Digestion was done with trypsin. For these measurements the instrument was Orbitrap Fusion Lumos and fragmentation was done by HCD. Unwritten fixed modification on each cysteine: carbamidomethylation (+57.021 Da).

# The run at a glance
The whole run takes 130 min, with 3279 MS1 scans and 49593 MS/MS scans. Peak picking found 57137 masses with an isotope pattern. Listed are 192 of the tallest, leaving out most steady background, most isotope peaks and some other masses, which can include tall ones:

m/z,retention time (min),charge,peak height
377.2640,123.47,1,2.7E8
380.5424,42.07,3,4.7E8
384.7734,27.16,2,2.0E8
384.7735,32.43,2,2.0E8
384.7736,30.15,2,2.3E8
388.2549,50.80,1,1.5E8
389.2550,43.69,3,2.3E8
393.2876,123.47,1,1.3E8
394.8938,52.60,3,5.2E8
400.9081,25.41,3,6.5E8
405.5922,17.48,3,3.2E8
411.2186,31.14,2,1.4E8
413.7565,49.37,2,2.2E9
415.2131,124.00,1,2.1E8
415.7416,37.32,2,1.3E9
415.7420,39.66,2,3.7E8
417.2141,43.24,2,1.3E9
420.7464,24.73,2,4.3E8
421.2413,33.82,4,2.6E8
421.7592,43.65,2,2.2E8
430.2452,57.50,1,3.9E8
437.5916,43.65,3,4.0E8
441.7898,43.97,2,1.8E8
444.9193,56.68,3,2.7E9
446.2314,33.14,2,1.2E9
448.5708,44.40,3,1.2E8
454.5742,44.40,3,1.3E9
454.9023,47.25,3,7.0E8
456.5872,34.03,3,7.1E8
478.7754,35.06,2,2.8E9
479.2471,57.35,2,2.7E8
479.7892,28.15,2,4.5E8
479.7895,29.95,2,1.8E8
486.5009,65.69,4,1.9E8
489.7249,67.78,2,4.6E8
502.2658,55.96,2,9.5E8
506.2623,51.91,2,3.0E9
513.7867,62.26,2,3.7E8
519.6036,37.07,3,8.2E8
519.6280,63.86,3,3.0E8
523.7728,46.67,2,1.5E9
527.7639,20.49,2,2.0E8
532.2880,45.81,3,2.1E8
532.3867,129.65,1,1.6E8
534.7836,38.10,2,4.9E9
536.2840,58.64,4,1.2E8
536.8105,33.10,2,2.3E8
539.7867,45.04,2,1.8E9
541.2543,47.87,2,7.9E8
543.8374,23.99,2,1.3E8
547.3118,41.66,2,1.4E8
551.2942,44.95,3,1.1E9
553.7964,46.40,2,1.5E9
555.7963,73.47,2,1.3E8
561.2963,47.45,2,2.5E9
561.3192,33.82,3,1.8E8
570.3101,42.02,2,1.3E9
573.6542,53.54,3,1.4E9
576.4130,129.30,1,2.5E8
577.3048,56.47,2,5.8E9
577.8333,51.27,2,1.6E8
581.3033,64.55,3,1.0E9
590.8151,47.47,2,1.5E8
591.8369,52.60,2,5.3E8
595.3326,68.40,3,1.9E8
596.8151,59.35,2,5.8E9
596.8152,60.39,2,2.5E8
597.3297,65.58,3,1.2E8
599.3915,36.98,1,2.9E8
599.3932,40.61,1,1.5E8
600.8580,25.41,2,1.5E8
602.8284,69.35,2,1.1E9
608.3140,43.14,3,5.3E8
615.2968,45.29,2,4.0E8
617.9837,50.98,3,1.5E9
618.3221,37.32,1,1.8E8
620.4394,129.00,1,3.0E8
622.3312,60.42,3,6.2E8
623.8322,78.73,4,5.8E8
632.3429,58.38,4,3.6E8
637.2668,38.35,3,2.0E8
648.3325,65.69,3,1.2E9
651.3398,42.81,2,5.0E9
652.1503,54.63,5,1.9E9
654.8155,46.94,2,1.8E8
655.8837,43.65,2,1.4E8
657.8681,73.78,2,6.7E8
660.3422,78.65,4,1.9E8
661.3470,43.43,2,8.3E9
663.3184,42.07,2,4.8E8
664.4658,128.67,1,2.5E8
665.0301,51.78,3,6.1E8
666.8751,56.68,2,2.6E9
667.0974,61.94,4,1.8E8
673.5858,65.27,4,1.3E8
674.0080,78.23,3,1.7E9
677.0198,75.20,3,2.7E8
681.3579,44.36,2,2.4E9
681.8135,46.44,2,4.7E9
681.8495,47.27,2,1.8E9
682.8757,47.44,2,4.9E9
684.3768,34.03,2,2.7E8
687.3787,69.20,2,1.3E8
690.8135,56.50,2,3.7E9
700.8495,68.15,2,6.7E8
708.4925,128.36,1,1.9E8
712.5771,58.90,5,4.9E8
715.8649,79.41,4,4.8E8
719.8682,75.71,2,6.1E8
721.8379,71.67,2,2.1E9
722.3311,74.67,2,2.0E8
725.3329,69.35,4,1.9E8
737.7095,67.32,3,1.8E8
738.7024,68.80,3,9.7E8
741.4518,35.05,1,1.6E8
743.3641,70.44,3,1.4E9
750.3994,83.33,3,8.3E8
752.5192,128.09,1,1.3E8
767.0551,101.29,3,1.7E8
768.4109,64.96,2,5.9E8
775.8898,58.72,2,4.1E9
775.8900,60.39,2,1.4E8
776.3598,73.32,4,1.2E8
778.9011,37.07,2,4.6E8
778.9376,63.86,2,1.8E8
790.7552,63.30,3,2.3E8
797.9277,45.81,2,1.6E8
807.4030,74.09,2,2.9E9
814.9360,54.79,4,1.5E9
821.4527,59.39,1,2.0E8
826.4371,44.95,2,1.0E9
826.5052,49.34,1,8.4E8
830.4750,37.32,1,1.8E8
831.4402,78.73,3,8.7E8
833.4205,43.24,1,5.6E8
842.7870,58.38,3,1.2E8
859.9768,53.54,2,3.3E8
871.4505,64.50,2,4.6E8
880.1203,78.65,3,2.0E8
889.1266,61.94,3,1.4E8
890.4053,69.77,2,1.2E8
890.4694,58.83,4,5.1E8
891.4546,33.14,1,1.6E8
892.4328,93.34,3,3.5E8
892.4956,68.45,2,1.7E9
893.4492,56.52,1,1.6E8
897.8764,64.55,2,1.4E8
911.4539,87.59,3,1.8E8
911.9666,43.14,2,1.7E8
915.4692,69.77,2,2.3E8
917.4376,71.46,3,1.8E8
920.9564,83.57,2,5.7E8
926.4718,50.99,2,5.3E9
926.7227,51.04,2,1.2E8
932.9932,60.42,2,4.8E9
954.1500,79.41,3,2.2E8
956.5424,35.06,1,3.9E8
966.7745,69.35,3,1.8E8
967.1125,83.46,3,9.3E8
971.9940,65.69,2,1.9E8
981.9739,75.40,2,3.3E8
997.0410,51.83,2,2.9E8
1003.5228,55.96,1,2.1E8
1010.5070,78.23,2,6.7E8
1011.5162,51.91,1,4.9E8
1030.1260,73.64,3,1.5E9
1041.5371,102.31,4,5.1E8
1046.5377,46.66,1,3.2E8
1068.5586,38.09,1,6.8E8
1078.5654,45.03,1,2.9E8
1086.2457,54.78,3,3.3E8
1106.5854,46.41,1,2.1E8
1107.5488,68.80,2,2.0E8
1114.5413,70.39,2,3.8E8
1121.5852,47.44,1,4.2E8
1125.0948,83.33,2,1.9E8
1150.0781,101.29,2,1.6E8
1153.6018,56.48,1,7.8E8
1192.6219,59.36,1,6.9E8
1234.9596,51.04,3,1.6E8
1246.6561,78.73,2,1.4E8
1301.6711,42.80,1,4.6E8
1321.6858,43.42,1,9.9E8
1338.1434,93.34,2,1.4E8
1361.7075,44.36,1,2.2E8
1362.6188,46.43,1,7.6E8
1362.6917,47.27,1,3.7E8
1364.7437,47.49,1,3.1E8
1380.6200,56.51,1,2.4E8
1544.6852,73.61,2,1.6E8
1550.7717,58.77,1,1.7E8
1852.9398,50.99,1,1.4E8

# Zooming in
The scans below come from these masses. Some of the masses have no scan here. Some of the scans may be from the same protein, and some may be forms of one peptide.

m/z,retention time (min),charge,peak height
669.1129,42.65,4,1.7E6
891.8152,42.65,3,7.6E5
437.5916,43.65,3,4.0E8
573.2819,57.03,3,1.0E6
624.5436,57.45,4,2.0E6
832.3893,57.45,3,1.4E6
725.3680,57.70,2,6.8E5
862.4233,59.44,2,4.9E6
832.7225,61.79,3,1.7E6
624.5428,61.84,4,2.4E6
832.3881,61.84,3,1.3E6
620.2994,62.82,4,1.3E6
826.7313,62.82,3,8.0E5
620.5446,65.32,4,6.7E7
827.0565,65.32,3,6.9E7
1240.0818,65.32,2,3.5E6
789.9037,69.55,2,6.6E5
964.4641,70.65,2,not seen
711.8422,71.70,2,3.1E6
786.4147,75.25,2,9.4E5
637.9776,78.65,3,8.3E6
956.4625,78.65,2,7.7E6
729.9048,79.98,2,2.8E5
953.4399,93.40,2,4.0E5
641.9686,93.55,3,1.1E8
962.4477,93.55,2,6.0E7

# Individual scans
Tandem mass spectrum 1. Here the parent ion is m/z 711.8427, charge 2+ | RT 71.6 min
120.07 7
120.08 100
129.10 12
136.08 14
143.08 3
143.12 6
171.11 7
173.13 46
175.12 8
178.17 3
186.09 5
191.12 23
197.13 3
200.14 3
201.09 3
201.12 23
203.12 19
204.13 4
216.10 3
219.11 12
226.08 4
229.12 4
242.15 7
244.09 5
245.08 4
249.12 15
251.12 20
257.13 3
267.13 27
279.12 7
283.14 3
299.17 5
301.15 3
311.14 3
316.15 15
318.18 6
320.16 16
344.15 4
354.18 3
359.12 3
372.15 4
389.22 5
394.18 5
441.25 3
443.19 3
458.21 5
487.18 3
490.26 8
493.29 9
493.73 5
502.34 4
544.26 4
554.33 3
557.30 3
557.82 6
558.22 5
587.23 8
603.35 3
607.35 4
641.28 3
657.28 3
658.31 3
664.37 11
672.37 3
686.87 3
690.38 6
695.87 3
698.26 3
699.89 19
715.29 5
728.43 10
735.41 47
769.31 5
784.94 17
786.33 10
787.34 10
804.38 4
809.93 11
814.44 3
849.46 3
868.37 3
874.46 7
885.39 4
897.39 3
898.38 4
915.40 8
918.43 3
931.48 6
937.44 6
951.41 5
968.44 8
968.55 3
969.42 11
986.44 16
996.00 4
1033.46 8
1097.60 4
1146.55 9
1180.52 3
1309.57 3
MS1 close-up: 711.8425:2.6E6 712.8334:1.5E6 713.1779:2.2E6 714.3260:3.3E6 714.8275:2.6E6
Proposed peptides:
1. TVDLDNEQAVAFT | very strong, 99%
Annotation: 120.07 y1 | 120.08 imm. F | 173.13 a2 | 201.12 b2 | 242.15 int(AVA) | 249.12 y2-H2O | 267.13 y2 | 299.17 int(QAV) | 316.15 b3 | 320.16 y3-H2O | 344.15 int(DLD) | 359.12 int(DNE) | 372.15 int(NEQ) | 389.22 int(AVAF) | 443.19 int(NEQA) | 487.18 int(DNEQ) | 490.26 y5-H2O | 544.26 b5 | 641.28 b6-NH3 | 658.31 b6 | 787.34 b7 | 897.39 b8-H2O | 898.38 b8-NH3 | 915.40 b8 | 968.44 b9-H2O | 969.42 b9-NH3 | 986.44 b9

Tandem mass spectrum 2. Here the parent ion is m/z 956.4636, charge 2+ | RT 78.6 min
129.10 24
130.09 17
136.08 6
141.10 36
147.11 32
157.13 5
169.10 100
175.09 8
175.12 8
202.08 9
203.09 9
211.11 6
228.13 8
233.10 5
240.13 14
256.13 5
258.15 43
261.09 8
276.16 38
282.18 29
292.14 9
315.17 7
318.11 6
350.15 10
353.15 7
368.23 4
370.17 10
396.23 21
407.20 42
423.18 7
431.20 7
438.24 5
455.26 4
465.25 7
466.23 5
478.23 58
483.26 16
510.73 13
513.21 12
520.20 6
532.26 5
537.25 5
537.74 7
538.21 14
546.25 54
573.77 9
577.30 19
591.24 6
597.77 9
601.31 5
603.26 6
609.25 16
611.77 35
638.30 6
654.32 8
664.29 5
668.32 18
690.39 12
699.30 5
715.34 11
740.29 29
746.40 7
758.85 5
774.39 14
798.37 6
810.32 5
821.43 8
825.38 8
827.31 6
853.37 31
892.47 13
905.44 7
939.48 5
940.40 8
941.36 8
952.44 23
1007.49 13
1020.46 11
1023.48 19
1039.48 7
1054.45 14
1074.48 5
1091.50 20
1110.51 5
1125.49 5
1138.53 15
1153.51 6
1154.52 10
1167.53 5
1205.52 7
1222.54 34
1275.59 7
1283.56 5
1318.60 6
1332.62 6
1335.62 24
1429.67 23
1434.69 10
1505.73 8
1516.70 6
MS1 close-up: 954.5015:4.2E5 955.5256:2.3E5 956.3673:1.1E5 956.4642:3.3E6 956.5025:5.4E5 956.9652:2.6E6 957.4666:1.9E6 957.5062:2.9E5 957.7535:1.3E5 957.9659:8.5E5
Proposed peptides:
1. PAINSPGHMDAMLVAMEK | very strong, 99%
Annotation: 129.10 y1-H2O | 130.09 y1-NH3 | 141.10 a2 | 147.11 y1 | 169.10 b2 | 175.09 int(AM-CO) | 202.08 int(NS) | 203.09 int(AM) | 228.13 int(IN) | 233.10 int(ME-CO) | 258.15 y2-H2O | 261.09 int(ME) | 276.16 y2 | 282.18 b3 | 292.14 int(PGH) | 315.17 int(INS) | 318.11 int(MDA) | 368.23 a4 | 396.23 b4 | 407.20 y3 | 423.18 int(PGHM) | 431.20 int(DAML) | 455.26 a5 | 465.25 b5-H2O | 466.23 b5-NH3 | 478.23 y4 | 483.26 b5 | 510.73 b10(2+) | 537.25 b11-H2O(2+) | 537.74 b11-NH3(2+) | 538.21 int(PGHMD) | 546.25 b11(2+) | 577.30 y5 | 603.26 b12-NH3(2+) | 609.25 int(PGHMDA) | 611.77 b12(2+) | 638.30 y11(2+) | 668.32 b13(2+) | 690.39 y6 | 715.34 y13(2+) | 746.40 a8 | 758.85 y14(2+) | 774.39 b8 | 821.43 y7 | 892.47 y8 | 905.44 b9 | 1007.49 y9 | 1020.46 b10 | 1074.48 b11-NH3 | 1091.50 b11 | 1138.53 y10 | 1205.52 b12-NH3 | 1222.54 b12 | 1275.59 y11 | 1318.60 b13-NH3 | 1332.62 y12 | 1335.62 b13 | 1429.67 y13 | 1434.69 b14 | 1505.73 b15 | 1516.70 y14

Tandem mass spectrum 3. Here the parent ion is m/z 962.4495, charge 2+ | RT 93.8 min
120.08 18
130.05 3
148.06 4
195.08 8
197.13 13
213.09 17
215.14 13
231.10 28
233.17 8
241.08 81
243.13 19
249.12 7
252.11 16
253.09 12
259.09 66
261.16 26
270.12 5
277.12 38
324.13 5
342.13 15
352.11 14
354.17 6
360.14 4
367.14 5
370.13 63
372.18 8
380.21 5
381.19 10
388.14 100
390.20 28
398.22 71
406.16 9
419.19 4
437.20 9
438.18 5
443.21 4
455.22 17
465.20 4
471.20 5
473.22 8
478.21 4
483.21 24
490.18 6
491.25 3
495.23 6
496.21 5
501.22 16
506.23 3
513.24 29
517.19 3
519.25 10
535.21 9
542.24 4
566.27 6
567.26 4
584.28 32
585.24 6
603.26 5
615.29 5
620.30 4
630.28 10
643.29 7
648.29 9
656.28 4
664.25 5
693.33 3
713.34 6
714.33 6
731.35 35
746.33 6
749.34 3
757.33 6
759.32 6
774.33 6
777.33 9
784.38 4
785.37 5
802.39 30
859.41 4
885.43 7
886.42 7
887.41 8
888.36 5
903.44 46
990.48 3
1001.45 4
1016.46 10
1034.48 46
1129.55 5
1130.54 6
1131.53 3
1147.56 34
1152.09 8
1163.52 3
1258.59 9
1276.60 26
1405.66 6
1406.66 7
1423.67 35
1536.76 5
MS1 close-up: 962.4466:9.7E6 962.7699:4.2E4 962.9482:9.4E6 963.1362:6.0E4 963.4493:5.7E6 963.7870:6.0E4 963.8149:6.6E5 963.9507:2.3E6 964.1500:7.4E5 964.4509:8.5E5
Proposed peptides:
1. EEEIFELMTAFADHNK | very strong, 99%
Annotation: 120.08 imm. F | 215.14 int(EI-CO) | 231.10 a2 | 241.08 b2-H2O | 243.13 int(EI) | 249.12 int(FE-CO) | 252.11 int(HN) | 253.09 int(DH) | 259.09 b2 | 261.16 y2 | 277.12 int(FE) | 324.13 int(ADH) | 354.17 int(EEI-H2O) | 360.14 a3 | 367.14 int(DHN) | 370.13 b3-H2O | 372.18 int(EEI) | 380.21 y3-H2O | 381.19 y3-NH3 | 388.14 b3 | 390.20 int(EIF) | 398.22 y3 | 438.18 int(ADHN) | 471.20 int(FADH) | 473.22 a4 | 483.21 b4-H2O | 495.23 y4-H2O | 496.21 y4-NH3 | 501.22 b4 | 513.24 y4 | 519.25 int(EEIF) | 566.27 y5-H2O | 567.26 y5-NH3 | 584.28 y5 | 620.30 a5 | 630.28 b5-H2O | 648.29 b5 | 713.34 y6-H2O | 714.33 y6-NH3 | 731.35 y6 | 749.34 a6 | 759.32 b6-H2O | 777.33 b6 | 784.38 y7-H2O | 785.37 y7-NH3 | 802.39 y7 | 885.43 y8-H2O | 886.42 y8-NH3 | 903.44 y8 | 1016.46 y9-H2O | 1034.48 y9 | 1129.55 y10-H2O | 1130.54 y10-NH3 | 1147.56 y10 | 1258.59 y11-H2O | 1276.60 y11 | 1405.66 y12-H2O | 1406.66 y12-NH3 | 1423.67 y12 | 1536.76 y13

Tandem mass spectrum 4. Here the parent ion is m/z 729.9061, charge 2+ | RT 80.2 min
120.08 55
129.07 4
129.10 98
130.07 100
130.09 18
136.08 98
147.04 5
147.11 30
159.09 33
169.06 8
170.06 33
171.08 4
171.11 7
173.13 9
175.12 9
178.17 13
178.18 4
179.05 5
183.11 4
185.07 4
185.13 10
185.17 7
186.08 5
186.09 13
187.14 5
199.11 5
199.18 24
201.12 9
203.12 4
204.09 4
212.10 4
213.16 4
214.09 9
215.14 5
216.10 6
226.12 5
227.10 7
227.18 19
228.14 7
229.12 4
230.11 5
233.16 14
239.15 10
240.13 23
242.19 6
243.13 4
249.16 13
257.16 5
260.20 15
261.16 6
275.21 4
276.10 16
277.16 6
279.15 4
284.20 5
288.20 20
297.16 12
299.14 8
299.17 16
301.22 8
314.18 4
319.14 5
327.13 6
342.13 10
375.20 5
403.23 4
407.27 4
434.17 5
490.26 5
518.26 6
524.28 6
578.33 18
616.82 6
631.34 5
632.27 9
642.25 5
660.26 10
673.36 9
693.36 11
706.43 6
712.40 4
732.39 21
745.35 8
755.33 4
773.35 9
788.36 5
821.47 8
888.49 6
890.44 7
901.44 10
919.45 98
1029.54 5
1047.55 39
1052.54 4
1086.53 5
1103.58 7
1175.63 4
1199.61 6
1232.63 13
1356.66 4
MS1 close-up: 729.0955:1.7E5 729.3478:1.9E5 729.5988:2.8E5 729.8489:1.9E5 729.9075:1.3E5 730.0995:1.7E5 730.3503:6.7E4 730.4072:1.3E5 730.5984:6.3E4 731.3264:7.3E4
Proposed peptides:
1. ILGQKPEDGGGFLK | very strong, 99%
Annotation: 120.08 imm. F | 129.10 y1-H2O | 130.09 y1-NH3 | 147.11 y1 | 199.18 a2 | 227.18 b2 | 242.19 y2-H2O | 260.20 y2 | 284.20 b3 | 299.17 int(LGQ) | 314.18 int(GQK) | 319.14 int(GGGF) | 342.13 int(PED) | 375.20 int(GGFL) | 407.27 y3 | 518.26 b11-NH3(2+) | 524.28 y10(2+) | 578.33 y6 | 616.82 y12(2+) | 673.36 y13(2+) | 693.36 y7 | 901.44 y9-H2O | 919.45 y9 | 1029.54 y10-H2O | 1047.55 y10 | 1052.54 b11 | 1199.61 b12 | 1232.63 y12

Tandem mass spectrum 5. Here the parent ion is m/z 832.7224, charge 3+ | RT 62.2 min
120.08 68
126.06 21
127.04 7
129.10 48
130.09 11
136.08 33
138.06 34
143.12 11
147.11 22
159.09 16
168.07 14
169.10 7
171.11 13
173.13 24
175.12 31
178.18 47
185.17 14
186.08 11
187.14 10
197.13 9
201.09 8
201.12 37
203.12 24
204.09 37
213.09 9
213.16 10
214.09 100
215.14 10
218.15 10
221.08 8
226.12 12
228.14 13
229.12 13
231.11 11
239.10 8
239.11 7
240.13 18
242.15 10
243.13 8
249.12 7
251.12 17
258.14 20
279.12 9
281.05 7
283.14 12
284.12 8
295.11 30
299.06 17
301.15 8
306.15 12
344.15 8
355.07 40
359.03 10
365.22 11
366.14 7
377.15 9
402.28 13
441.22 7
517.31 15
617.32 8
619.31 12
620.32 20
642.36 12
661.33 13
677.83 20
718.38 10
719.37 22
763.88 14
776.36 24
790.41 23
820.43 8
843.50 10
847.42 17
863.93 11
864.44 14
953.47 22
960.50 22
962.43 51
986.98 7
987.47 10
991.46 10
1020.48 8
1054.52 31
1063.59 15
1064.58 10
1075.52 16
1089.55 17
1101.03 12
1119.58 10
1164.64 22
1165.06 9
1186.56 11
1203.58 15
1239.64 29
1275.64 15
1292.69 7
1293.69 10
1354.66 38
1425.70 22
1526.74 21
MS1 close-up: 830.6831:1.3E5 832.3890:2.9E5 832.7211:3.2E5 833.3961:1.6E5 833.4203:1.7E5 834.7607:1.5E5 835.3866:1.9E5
Proposed peptides:
1. FM(+15.99)LDDMSITAN(+0.98)GKTYASDDVKR isolated at M+1 | strong, 90%
Annotation: 120.08 imm. F | 136.08 imm. Y | 175.12 y1 | 231.11 b2-CH4SO | 295.11 b2 | 301.15 int(N(+0.98)GK) | 344.15 int(LDD) | 402.28 y3 | 517.31 y4 | 620.32 y11(2+) | 677.83 y12(2+) | 719.37 y6 | 763.88 y14(2+) | 790.41 y7 | 820.43 y15(2+) | 863.93 y16(2+) | 864.44 y16(2+) iso1 | 953.47 y8 | 986.98 y18(2+) | 1054.52 y9 | 1101.03 y20(2+) | 1239.64 y11 | 1354.66 y12 | 1425.70 y13 | 1526.74 y14

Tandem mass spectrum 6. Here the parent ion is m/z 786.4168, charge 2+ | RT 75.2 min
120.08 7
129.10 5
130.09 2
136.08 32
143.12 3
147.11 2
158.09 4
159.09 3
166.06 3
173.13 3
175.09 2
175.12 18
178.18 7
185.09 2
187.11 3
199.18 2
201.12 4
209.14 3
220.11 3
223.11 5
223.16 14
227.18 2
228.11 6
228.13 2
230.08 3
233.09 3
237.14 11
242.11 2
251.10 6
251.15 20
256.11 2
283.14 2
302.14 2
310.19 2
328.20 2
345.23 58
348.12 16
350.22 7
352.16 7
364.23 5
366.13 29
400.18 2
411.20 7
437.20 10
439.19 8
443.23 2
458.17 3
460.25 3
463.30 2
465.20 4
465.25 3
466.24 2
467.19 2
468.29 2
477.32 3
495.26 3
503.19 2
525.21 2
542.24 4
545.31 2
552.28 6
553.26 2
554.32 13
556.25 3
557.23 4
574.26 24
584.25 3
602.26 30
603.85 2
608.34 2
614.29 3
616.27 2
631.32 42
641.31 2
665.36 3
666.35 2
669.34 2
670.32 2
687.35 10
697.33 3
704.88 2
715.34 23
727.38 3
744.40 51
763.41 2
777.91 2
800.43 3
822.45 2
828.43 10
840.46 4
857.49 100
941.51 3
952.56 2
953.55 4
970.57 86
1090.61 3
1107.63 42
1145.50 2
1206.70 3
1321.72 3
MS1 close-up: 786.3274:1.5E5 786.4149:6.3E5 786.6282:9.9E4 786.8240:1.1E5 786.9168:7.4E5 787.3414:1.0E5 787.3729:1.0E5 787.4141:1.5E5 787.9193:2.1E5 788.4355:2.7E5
Proposed peptides:
1. YSDVHLLLGNDGLR | very strong, 99%
Annotation: 136.08 imm. Y | 158.09 y1-NH3 | 175.12 y1 | 199.18 int(LL-CO) | 209.14 int(VH-CO) | 223.11 a2 | 223.16 int(HL-CO) | 227.18 int(LL) | 230.08 int(ND) | 233.09 b2-H2O | 237.14 int(VH) | 251.10 b2 | 251.15 int(HL) | 302.14 int(SDV) | 328.20 y3-NH3 | 345.23 y3 | 348.12 b3-H2O | 350.22 int(VHL) | 352.16 int(DVH) | 364.23 int(HLL) | 366.13 b3 | 400.18 int(LGND) | 437.20 a4 | 439.19 int(SDVH) | 443.23 y4-NH3 | 460.25 y4 | 463.30 int(VHLL) | 465.20 b4 | 465.25 int(DVHL) | 477.32 int(HLLL) | 545.31 y10-H2O(2+) | 554.32 y10(2+) | 574.26 a5 | 584.25 b5-H2O | 602.26 b5 | 603.85 y11(2+) | 614.29 y6-NH3 | 631.32 y6 | 687.35 a6 | 697.33 b6-H2O | 704.88 y13(2+) | 715.34 b6 | 727.38 y7-NH3 | 744.40 y7 | 777.91 parent-NH3(2+) | 800.43 a7 | 828.43 b7 | 840.46 y8-NH3 | 857.49 y8 | 941.51 b8 | 952.56 y9-H2O | 953.55 y9-NH3 | 970.57 y9 | 1090.61 y10-NH3 | 1107.63 y10 | 1206.70 y11 | 1321.72 y12

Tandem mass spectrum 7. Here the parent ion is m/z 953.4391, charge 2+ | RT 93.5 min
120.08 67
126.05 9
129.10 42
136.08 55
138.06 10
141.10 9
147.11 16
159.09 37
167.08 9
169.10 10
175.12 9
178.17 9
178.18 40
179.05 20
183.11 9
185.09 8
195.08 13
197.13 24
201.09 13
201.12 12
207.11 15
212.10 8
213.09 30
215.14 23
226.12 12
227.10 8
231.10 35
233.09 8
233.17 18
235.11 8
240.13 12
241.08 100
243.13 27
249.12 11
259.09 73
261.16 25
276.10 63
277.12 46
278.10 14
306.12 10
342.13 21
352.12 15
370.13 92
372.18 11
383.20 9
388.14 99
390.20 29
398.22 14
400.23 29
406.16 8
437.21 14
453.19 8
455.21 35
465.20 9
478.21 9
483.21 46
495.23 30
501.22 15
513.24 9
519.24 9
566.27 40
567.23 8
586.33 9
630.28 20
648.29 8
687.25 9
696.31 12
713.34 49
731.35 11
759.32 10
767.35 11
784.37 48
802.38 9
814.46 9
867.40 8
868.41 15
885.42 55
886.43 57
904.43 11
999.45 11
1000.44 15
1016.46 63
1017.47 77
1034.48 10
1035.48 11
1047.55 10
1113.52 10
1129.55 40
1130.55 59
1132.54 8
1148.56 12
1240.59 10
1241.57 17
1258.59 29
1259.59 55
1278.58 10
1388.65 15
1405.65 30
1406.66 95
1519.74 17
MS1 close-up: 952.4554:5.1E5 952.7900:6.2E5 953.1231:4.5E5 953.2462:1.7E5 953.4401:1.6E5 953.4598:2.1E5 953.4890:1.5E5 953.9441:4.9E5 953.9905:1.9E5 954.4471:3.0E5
Proposed peptides: no reliable match

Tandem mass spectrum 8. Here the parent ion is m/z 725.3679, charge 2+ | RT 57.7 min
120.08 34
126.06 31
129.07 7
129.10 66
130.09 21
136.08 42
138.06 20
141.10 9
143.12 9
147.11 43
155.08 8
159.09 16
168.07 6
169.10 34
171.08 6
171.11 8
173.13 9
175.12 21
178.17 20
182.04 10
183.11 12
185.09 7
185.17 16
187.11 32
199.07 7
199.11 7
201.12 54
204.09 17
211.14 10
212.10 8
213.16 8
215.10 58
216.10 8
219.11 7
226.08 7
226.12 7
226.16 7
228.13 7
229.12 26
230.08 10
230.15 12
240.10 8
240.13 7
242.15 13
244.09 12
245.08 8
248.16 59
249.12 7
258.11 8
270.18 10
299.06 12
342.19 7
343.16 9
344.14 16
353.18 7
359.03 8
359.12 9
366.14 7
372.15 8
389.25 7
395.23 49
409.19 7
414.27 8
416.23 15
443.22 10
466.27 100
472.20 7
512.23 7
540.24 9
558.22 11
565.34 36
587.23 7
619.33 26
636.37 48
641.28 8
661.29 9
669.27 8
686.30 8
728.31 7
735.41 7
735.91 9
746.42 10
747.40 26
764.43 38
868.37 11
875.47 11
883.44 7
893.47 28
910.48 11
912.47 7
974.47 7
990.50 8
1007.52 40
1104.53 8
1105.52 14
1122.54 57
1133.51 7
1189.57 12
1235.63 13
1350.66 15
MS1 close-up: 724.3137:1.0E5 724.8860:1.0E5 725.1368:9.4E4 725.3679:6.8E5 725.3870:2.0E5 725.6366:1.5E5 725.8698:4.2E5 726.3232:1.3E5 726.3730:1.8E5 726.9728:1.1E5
Proposed peptides:
1. VDLDNEQAVAFTK | very strong, 99%
Annotation: 120.08 imm. F | 129.10 y1-H2O | 130.09 y1-NH3 | 143.12 int(AV-CO) | 147.11 y1 | 171.11 int(AV) | 187.11 a2 | 201.12 int(DL-CO) | 215.10 b2 | 216.10 int(NE-CO) | 219.11 int(AF) | 226.08 int(NE-H2O) | 229.12 int(DL) | 230.08 int(DN) | 230.15 y2-H2O | 240.10 int(EQ-H2O) | 242.15 int(AVA) | 244.09 int(NE) | 248.16 y2 | 249.12 int(FT) | 258.11 int(EQ) | 343.16 int(LDN) | 344.14 int(DLD) | 359.12 int(DNE) | 372.15 int(NEQ) | 395.23 y3 | 443.22 b4 | 466.27 y4 | 472.20 int(LDNE) | 540.24 b5-NH3 | 565.34 y5 | 636.37 y6 | 669.27 b6-NH3 | 686.30 b6 | 746.42 y7-H2O | 747.40 y7-NH3 | 764.43 y7 | 868.37 b8-NH3 | 875.47 y8-H2O | 893.47 y8 | 990.50 y9-NH3 | 1007.52 y9 | 1104.53 y10-H2O | 1105.52 y10-NH3 | 1122.54 y10 | 1235.63 y11 | 1350.66 y12

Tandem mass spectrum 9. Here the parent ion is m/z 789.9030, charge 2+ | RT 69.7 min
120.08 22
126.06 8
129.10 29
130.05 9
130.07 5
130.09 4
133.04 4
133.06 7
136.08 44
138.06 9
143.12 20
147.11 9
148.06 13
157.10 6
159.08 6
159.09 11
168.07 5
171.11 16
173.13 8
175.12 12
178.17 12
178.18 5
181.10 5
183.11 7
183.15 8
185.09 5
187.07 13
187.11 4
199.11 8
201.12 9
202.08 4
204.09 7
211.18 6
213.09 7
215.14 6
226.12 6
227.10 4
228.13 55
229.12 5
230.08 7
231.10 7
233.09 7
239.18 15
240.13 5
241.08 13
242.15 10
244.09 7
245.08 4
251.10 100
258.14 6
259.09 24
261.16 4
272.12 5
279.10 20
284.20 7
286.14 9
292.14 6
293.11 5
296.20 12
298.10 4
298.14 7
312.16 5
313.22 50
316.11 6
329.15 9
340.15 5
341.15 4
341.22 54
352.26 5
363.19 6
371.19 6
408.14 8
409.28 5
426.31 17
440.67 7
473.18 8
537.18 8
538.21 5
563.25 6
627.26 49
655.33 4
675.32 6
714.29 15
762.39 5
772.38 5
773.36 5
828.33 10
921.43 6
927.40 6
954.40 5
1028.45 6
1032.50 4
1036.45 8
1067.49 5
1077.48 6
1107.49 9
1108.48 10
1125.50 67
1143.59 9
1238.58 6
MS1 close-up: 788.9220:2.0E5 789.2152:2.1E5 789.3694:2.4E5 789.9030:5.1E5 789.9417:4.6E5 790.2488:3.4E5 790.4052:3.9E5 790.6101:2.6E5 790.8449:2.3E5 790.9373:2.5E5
Proposed peptides:
1. GIGLIPTVNSPGHMDA | very strong, 99%
Annotation: 143.12 a2 | 171.11 b2 | 187.07 y2-H2O | 228.13 b3 | 284.20 int(IGL) | 292.14 int(PGH) | 313.22 a4 | 341.22 b4 | 473.18 y4 | 538.21 int(PGHMD) | 563.25 y11(2+) | 627.26 y6 | 714.29 y7 | 828.33 y8 | 927.40 y9 | 1028.45 y10 | 1107.49 y11-H2O | 1108.48 y11-NH3 | 1125.50 y11 | 1238.58 y12

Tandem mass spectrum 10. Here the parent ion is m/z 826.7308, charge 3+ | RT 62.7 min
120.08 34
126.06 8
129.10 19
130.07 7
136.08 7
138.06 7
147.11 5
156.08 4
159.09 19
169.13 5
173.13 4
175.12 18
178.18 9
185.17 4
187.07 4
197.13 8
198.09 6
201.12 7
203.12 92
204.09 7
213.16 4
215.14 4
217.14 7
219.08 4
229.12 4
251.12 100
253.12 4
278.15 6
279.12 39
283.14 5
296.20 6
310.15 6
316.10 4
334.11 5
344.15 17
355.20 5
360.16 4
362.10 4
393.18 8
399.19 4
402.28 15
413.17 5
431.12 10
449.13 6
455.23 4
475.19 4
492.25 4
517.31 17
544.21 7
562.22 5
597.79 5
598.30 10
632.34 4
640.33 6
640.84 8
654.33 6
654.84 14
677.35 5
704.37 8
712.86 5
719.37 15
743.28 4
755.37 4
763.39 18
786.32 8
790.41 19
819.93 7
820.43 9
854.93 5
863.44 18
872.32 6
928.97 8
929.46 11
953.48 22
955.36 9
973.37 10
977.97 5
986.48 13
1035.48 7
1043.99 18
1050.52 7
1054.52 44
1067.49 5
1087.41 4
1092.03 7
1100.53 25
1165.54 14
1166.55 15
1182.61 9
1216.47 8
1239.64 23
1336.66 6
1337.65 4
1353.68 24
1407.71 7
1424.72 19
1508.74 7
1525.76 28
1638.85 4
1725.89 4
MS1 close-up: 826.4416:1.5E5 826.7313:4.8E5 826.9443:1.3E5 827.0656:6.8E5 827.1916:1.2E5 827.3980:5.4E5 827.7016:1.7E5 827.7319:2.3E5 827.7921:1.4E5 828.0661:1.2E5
Proposed peptides:
1. FMLDDMSITANGKTYASDDVKR | very strong, 99%
Annotation: 120.08 imm. F | 136.08 imm. Y | 173.13 int(SI-CO) | 175.12 y1 | 197.13 int(IT-H2O) | 201.12 int(SI) | 215.14 int(IT) | 219.08 int(MS) | 229.12 int(LD) | 251.12 a2 | 279.12 b2 | 316.10 int(DMS-H2O) | 334.11 int(DMS) | 344.15 int(LDD) | 360.16 int(MLD) | 362.10 int(DDM) | 402.28 y3 | 449.13 int(DDMS) | 475.19 int(MLDD) | 517.31 y4 | 632.34 y5 | 712.86 y13(2+) | 719.37 y6 | 763.39 y14(2+) | 790.41 y7 | 819.93 y15(2+) | 820.43 y15(2+) iso1 | 854.93 y16-NH3(2+) | 863.44 y16(2+) | 928.97 y17(2+) | 929.46 y17(2+) iso1 | 953.48 y8 | 977.97 y18-NH3(2+) | 986.48 y18(2+) | 1035.48 y19-NH3(2+) | 1043.99 y19(2+) | 1054.52 y9 | 1092.03 y20-NH3(2+) | 1100.53 y20(2+) | 1182.61 y10 | 1239.64 y11 | 1336.66 y12-NH3 | 1353.68 y12 | 1424.72 y13 | 1508.74 y14-NH3 | 1525.76 y14 | 1638.85 y15 | 1725.89 y16

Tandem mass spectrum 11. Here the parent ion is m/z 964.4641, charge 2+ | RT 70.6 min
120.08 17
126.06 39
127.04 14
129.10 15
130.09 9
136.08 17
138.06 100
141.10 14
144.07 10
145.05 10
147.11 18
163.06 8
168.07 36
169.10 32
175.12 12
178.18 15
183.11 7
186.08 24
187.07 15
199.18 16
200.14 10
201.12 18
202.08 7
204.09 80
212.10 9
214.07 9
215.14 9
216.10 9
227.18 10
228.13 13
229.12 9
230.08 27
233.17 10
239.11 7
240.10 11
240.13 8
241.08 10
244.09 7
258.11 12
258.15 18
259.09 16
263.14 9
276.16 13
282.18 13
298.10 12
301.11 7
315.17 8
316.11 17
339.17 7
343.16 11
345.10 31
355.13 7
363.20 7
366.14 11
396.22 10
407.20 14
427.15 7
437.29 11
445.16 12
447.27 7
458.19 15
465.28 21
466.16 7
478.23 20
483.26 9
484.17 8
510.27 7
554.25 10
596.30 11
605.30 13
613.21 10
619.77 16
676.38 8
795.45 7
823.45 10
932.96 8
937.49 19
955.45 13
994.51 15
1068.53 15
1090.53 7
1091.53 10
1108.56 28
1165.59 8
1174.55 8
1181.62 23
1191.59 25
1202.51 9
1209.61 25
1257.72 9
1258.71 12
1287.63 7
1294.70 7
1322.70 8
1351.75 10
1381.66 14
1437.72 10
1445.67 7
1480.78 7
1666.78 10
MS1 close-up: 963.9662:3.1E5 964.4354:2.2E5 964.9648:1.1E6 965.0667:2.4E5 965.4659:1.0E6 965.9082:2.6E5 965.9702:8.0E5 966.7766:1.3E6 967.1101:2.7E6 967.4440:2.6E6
Compared with scan 2, the neutral mass is about 16.00 Da heavier. Recurring here: that scan's b2, b3, b4, b5, y1, y2, y3 and y4. Shifted by that mass, divided by the ion's charge: scan 2's b11(2+) to 554.25, b12(2+) to 619.77, y13 to 1445.67.
Proposed peptides:
1. PAINSPGHM(+15.99)DAMLVAMEK | weak, 60%
2. PAINSP(+15.99)GHMDAMLVAMEK | very weak, 20%
3. PAINSPGHMDAM(+15.99)LVAMEK | very weak, 15%
Annotation under the best match: 129.10 y1-H2O | 130.09 y1-NH3 | 141.10 a2 | 147.11 y1 | 169.10 b2 | 258.15 y2-H2O | 276.16 y2 | 282.18 b3 | 396.22 b4 | 407.20 y3 | 478.23 y4 | 483.26 b5 | 554.25 b11(2+) | 619.77 b12(2+) | 955.45 parent-H2O(2+) | 1090.53 y10-CH4SO | 1381.66 y13-CH4SO | 1445.67 y13

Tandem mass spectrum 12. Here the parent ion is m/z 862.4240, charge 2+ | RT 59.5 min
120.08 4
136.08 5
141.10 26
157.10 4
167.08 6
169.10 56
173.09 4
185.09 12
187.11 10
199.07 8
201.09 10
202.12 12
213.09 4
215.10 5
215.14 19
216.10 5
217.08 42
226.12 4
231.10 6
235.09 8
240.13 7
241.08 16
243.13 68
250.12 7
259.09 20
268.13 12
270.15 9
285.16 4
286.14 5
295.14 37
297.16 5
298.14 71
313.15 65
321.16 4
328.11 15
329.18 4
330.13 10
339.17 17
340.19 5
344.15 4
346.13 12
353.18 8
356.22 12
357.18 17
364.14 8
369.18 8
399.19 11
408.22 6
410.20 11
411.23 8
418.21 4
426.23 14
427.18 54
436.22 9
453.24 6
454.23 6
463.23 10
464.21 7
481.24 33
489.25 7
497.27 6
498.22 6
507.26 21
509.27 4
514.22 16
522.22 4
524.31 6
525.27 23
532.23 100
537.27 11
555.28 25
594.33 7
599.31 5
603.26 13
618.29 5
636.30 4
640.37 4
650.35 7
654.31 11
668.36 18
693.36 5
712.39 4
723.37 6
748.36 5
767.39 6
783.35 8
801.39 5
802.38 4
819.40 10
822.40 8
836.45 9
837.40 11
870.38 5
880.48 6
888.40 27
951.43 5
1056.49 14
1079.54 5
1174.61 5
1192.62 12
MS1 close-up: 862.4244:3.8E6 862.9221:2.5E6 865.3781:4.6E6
Proposed peptides:
1. LEIPSQPAPSTAPAEES | very strong, 99%
Annotation: 215.14 a2 | 217.08 y2-H2O | 235.09 y2 | 240.13 int(APA) | 243.13 b2 | 268.13 int(PST-H2O) | 270.15 int(TAP) | 286.14 int(PST) | 295.14 int(PSQ-H2O) | 297.16 int(QPA) | 298.14 int(PAE) | 313.15 int(PSQ) | 330.13 int(AEE) | 340.19 int(EIP) | 346.13 y3-H2O | 353.18 int(PAPS) | 356.22 b3 | 357.18 int(APST) | 364.14 y3 | 369.18 int(APAE) | 410.20 int(PSQP) | 426.23 int(IPSQ) | 427.18 int(PAEE) | 454.23 int(PAPST) | 481.24 int(PSQPA) | 514.22 y5-H2O | 525.27 int(PAPSTA) | 532.23 y5 | 603.26 y6 | 640.37 a6 | 650.35 b6-H2O | 668.36 b6 | 836.45 b8 | 870.38 y9-H2O | 888.40 y9 | 1056.49 y11 | 1174.61 b12-H2O | 1192.62 b12

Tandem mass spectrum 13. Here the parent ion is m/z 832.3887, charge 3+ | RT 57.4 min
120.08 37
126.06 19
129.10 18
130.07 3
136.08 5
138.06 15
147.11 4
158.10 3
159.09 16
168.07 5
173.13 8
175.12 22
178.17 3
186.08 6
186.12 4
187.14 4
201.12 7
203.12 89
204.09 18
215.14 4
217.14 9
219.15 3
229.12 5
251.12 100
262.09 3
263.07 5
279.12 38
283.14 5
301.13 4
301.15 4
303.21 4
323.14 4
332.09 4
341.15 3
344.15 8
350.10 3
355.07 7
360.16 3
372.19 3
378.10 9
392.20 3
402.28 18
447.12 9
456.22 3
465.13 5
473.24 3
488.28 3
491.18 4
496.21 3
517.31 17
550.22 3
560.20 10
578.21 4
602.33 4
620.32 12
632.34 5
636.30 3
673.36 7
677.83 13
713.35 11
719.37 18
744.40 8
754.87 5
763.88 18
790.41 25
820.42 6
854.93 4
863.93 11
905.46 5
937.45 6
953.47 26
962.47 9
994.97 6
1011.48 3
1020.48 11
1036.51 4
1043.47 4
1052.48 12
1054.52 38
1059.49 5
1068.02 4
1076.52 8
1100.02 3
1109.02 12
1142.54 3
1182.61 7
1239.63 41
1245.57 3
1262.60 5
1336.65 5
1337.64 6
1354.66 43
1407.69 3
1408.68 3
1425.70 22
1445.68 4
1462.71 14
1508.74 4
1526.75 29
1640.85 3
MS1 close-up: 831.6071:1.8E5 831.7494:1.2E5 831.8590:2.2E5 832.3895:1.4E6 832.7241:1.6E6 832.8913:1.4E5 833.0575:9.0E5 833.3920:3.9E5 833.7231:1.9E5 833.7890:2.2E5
Against scan 10, this peptide measures about 16.97 Da heavier. Recurring here: scan 10's y4, y5, y6, y7, y8, y9, y10 and y11. Moved by the same mass, divided by the ion's charge: that scan's y17(2+) to 937.45, y18(2+) to 994.97, y19(2+) to 1052.48, y20(2+) to 1109.02.
Proposed peptides:
1. FMLDDM(+15.99)SITAN(+0.98)GKTYASDDVKR | very strong, 99%
Annotation: 120.08 imm. F | 136.08 imm. Y | 173.13 int(SI-CO) | 175.12 y1 | 186.12 int(GK) | 187.14 int(IT-CO) | 201.12 int(SI) | 215.14 int(IT) | 229.12 int(LD) | 251.12 a2 | 263.07 int(DM(+15.99)) | 279.12 b2 | 301.15 int(N(+0.98)GK) | 303.21 y2 | 332.09 int(DM(+15.99)S-H2O) | 344.15 int(LDD) | 350.10 int(DM(+15.99)S) | 360.16 int(MLD) | 372.19 int(AN(+0.98)GK) | 378.10 int(DDM(+15.99)) | 392.20 b3 | 402.28 y3 | 465.13 int(DDM(+15.99)S) | 491.18 int(LDDM(+15.99)) | 517.31 y4 | 620.32 y11(2+) | 632.34 y5 | 677.83 y12(2+) | 713.35 y13(2+) | 719.37 y6 | 754.87 y14-H2O(2+) | 763.88 y14(2+) | 790.41 y7 | 820.42 y15(2+) | 854.93 y16-H2O(2+) | 863.93 y16(2+) | 905.46 y17-CH4SO(2+) | 937.45 y17(2+) | 953.47 y8 | 994.97 y18(2+) | 1020.48 y19-CH4SO(2+) | 1036.51 y9-H2O | 1043.47 y19-H2O(2+) | 1052.48 y19(2+) | 1054.52 y9 | 1100.02 y20-H2O(2+) | 1109.02 y20(2+) | 1182.61 y10 | 1239.63 y11 | 1336.65 y12-H2O | 1337.64 y12-NH3 | 1354.66 y12 | 1407.69 y13-H2O | 1408.68 y13-NH3 | 1425.70 y13 | 1508.74 y14-H2O | 1526.75 y14

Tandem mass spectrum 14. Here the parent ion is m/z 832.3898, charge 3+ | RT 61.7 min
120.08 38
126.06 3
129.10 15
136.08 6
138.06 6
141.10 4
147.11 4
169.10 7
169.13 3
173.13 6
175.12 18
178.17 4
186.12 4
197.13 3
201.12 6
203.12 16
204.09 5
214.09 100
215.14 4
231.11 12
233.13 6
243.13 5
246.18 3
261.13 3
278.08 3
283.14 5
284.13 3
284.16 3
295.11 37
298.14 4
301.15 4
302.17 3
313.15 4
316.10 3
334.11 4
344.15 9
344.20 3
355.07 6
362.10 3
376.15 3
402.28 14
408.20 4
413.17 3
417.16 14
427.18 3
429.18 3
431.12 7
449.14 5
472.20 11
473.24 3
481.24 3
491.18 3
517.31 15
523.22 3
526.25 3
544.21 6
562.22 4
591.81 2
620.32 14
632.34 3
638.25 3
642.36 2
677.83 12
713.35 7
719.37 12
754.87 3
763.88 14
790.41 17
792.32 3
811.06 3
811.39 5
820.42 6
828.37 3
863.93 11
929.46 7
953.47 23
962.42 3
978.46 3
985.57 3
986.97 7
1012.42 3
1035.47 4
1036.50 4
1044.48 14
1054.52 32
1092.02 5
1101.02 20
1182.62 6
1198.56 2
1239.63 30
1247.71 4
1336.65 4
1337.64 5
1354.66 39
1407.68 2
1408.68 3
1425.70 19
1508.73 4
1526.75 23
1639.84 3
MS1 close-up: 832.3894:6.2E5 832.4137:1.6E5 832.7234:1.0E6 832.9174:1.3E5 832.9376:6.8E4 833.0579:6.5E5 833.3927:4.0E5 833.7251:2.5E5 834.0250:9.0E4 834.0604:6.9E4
Same precursor as scan 13, but 4 min later. A modification may sit on another residue here, which would move the fragments between the two sites. The peaks in common include scan 13's y12, y12(2+), y13, y13(2+), y14, y14(2+), y15(2+) and y16(2+).
Proposed peptides:
1. FM(+15.99)LDDMSITAN(+0.98)GKTYASDDVKR | very strong, 99%
Annotation: 120.08 imm. F | 136.08 imm. Y | 173.13 int(SI-CO) | 175.12 y1 | 186.12 int(GK) | 197.13 int(IT-H2O) | 201.12 int(SI) | 215.14 int(IT) | 231.11 b2-CH4SO | 233.13 int(M(+15.99)L-CO) | 261.13 int(M(+15.99)L) | 284.16 int(SIT-H2O) | 295.11 b2 | 301.15 int(N(+0.98)GK) | 302.17 int(SIT) | 316.10 int(DMS-H2O) | 334.11 int(DMS) | 344.15 int(LDD) | 344.20 b3-CH4SO | 362.10 int(DDM) | 376.15 int(M(+15.99)LD) | 402.28 y3 | 408.20 b3 | 417.16 int(SDDV) | 449.14 int(DDMS) | 491.18 int(M(+15.99)LDD) | 517.31 y4 | 523.22 b4 | 591.81 y10(2+) | 620.32 y11(2+) | 632.34 y5 | 638.25 b5 | 677.83 y12(2+) | 713.35 y13(2+) | 719.37 y6 | 754.87 y14-H2O(2+) | 763.88 y14(2+) | 790.41 y7 | 792.32 b7-CH4SO | 811.06 parent-CH4SO(3+) | 811.39 parent-CH4SO(3+) iso1 | 820.42 y15(2+) | 863.93 y16(2+) | 929.46 y17(2+) | 953.47 y8 | 978.46 y18-NH3(2+) | 986.97 y18(2+) | 1035.47 y19-H2O(2+) | 1036.50 y9-H2O | 1044.48 y19(2+) | 1054.52 y9 | 1092.02 y20-H2O(2+) | 1101.02 y20(2+) | 1182.62 y10 | 1239.63 y11 | 1336.65 y12-H2O | 1337.64 y12-NH3 | 1354.66 y12 | 1407.68 y13-H2O | 1408.68 y13-NH3 | 1425.70 y13 | 1508.73 y14-H2O | 1526.75 y14 | 1639.84 y15

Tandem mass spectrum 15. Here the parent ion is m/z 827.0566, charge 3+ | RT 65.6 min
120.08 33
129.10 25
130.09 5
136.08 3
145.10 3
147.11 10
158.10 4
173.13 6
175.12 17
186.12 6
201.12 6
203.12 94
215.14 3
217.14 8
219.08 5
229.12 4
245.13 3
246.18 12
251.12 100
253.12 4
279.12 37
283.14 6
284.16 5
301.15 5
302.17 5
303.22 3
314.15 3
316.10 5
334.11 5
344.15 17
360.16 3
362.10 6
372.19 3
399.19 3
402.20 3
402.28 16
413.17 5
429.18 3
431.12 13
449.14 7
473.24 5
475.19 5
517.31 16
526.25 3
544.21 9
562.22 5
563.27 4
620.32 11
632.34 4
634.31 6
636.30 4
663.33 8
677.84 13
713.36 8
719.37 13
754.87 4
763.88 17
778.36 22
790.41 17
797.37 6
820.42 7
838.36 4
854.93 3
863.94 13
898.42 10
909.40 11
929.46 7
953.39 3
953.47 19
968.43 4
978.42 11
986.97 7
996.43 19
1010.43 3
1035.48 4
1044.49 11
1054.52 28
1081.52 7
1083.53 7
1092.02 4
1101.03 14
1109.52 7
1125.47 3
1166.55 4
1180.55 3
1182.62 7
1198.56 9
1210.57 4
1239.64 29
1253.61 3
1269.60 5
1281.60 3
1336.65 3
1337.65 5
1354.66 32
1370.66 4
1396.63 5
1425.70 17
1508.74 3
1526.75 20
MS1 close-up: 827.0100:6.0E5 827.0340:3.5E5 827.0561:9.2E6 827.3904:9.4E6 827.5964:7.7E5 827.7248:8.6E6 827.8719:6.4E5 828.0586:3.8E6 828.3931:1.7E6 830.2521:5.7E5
Against scan 10, this peptide measures about 0.98 Da heavier. Shared peaks include scan 10's y4, y5, y6, y7, y8, y9, y10 and y11. Shifted by that mass, divided by the ion's charge: scan 10's y12 to 1354.66, y13 to 1425.70, y13(2+) to 713.36, y14 to 1526.75, y14(2+) to 763.88.
Proposed peptides:
1. FMLDDMSITAN(+0.98)GKTYASDDVKR | very strong, 99%
Annotation: 120.08 imm. F | 136.08 imm. Y | 173.13 int(SI-CO) | 175.12 y1 | 186.12 int(GK) | 201.12 int(SI) | 215.14 int(IT) | 217.14 int(ML-CO) | 219.08 int(MS) | 229.12 int(LD) | 245.13 int(ML) | 251.12 a2 | 279.12 b2 | 284.16 int(SIT-H2O) | 301.15 int(N(+0.98)GK) | 302.17 int(SIT) | 303.22 y2 | 316.10 int(DMS-H2O) | 334.11 int(DMS) | 344.15 int(LDD) | 360.16 int(MLD) | 362.10 int(DDM) | 372.19 int(AN(+0.98)GK) | 402.20 int(N(+0.98)GKT) | 402.28 y3 | 449.14 int(DDMS) | 475.19 int(MLDD) | 517.31 y4 | 620.32 y11(2+) | 632.34 y5 | 677.84 y12(2+) | 713.36 y13(2+) | 719.37 y6 | 754.87 y14-H2O(2+) | 763.88 y14(2+) | 790.41 y7 | 820.42 y15(2+) | 854.93 y16-H2O(2+) | 863.94 y16(2+) | 929.46 y17(2+) | 953.47 y8 | 986.97 y18(2+) | 1035.48 y19-H2O(2+) | 1044.49 y19(2+) | 1054.52 y9 | 1092.02 y20-H2O(2+) | 1101.03 y20(2+) | 1166.55 y21(2+) | 1182.62 y10 | 1239.64 y11 | 1336.65 y12-H2O | 1337.65 y12-NH3 | 1354.66 y12 | 1425.70 y13 | 1508.74 y14-H2O | 1526.75 y14

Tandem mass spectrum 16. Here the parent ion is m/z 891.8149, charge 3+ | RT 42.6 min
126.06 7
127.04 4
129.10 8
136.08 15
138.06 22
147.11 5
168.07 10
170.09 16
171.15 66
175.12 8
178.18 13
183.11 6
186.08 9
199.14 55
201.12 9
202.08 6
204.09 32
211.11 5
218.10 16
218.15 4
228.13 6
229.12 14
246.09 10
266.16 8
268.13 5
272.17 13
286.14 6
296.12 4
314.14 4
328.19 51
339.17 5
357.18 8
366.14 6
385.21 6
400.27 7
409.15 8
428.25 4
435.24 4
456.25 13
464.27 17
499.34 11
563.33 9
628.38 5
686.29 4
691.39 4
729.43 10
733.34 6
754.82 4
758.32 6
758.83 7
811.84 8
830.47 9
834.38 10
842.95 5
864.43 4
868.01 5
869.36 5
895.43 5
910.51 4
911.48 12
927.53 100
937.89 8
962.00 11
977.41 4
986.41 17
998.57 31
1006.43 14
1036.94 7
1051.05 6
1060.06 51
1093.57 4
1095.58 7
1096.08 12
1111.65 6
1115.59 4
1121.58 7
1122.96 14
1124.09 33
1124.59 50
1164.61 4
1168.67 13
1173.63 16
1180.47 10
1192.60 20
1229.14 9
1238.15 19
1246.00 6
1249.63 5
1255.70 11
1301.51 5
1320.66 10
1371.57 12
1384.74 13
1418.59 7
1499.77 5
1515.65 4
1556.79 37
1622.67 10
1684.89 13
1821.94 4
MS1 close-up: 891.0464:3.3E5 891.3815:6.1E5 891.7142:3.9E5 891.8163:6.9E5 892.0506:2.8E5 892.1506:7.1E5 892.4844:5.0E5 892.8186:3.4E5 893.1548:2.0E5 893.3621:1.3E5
Proposed peptides:
1. VVEVGAPVTHKGDESGLAPTTEVKPR | very strong, 99%
Annotation: 171.15 a2 | 175.12 y1 | 183.11 int(VT-H2O) | 199.14 b2 | 201.12 int(VT) | 211.11 int(VE-H2O) | 228.13 int(VGA) | 229.12 int(VE) | 266.16 int(HK) | 268.13 int(EVG-H2O) | 272.17 y2 | 286.14 int(EVG) | 328.19 b3 | 357.18 int(EVGA) | 385.21 int(VEVG) | 400.27 y3 | 435.24 int(PVTH) | 464.27 y8(2+) | 499.34 y4 | 563.33 int(PVTHK) | 628.38 y5 | 729.43 y6 | 830.47 y7 | 842.95 y16(2+) | 910.51 y8-NH3 | 911.48 y17(2+) | 927.53 y8 | 962.00 y18(2+) | 998.57 y9 | 1051.05 y20-H2O(2+) | 1060.06 y20(2+) | 1095.58 y21(2+) | 1096.08 y21(2+) iso1 | 1111.65 y10 | 1115.59 y22-NH3(2+) | 1124.09 y22(2+) | 1124.59 y22(2+) iso1 | 1164.61 y23-H2O(2+) | 1168.67 y11 | 1173.63 y23(2+) | 1229.14 y24-H2O(2+) | 1238.15 y24(2+) | 1255.70 y12 | 1384.74 y13 | 1499.77 y14 | 1556.79 y15 | 1684.89 y16 | 1821.94 y17

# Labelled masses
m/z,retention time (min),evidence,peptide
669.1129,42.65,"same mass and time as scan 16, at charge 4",VVEVGAPVTHKGDESGLAPTTEVKPR
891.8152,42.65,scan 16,VVEVGAPVTHKGDESGLAPTTEVKPR
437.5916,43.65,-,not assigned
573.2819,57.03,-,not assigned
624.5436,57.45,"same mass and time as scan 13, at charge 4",FMLDDM(+15.99)SITAN(+0.98)GKTYASDDVKR
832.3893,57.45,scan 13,FMLDDM(+15.99)SITAN(+0.98)GKTYASDDVKR
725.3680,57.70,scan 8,VDLDNEQAVAFTK
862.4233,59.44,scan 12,LEIPSQPAPSTAPAEES
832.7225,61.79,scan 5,FM(+15.99)LDDMSITAN(+0.98)GKTYASDDVKR isolated at M+1
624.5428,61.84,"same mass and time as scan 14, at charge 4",FM(+15.99)LDDMSITAN(+0.98)GKTYASDDVKR
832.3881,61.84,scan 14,FM(+15.99)LDDMSITAN(+0.98)GKTYASDDVKR
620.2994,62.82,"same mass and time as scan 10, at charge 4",FMLDDMSITANGKTYASDDVKR
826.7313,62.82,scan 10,FMLDDMSITANGKTYASDDVKR
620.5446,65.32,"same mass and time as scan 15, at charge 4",FMLDDMSITAN(+0.98)GKTYASDDVKR
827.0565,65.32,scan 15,FMLDDMSITAN(+0.98)GKTYASDDVKR
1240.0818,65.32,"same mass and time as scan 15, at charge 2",FMLDDMSITAN(+0.98)GKTYASDDVKR
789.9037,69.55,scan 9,GIGLIPTVNSPGHMDA
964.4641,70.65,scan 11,PAINSPGHM(+15.99)DAMLVAMEK (site uncertain)
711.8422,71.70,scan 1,TVDLDNEQAVAFT
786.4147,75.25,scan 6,YSDVHLLLGNDGLR
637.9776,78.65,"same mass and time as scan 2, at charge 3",PAINSPGHMDAMLVAMEK
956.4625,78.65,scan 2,PAINSPGHMDAMLVAMEK
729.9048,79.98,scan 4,ILGQKPEDGGGFLK
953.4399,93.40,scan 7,not assigned
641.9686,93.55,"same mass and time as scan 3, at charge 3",EEEIFELMTAFADHNK
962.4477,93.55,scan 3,EEEIFELMTAFADHNK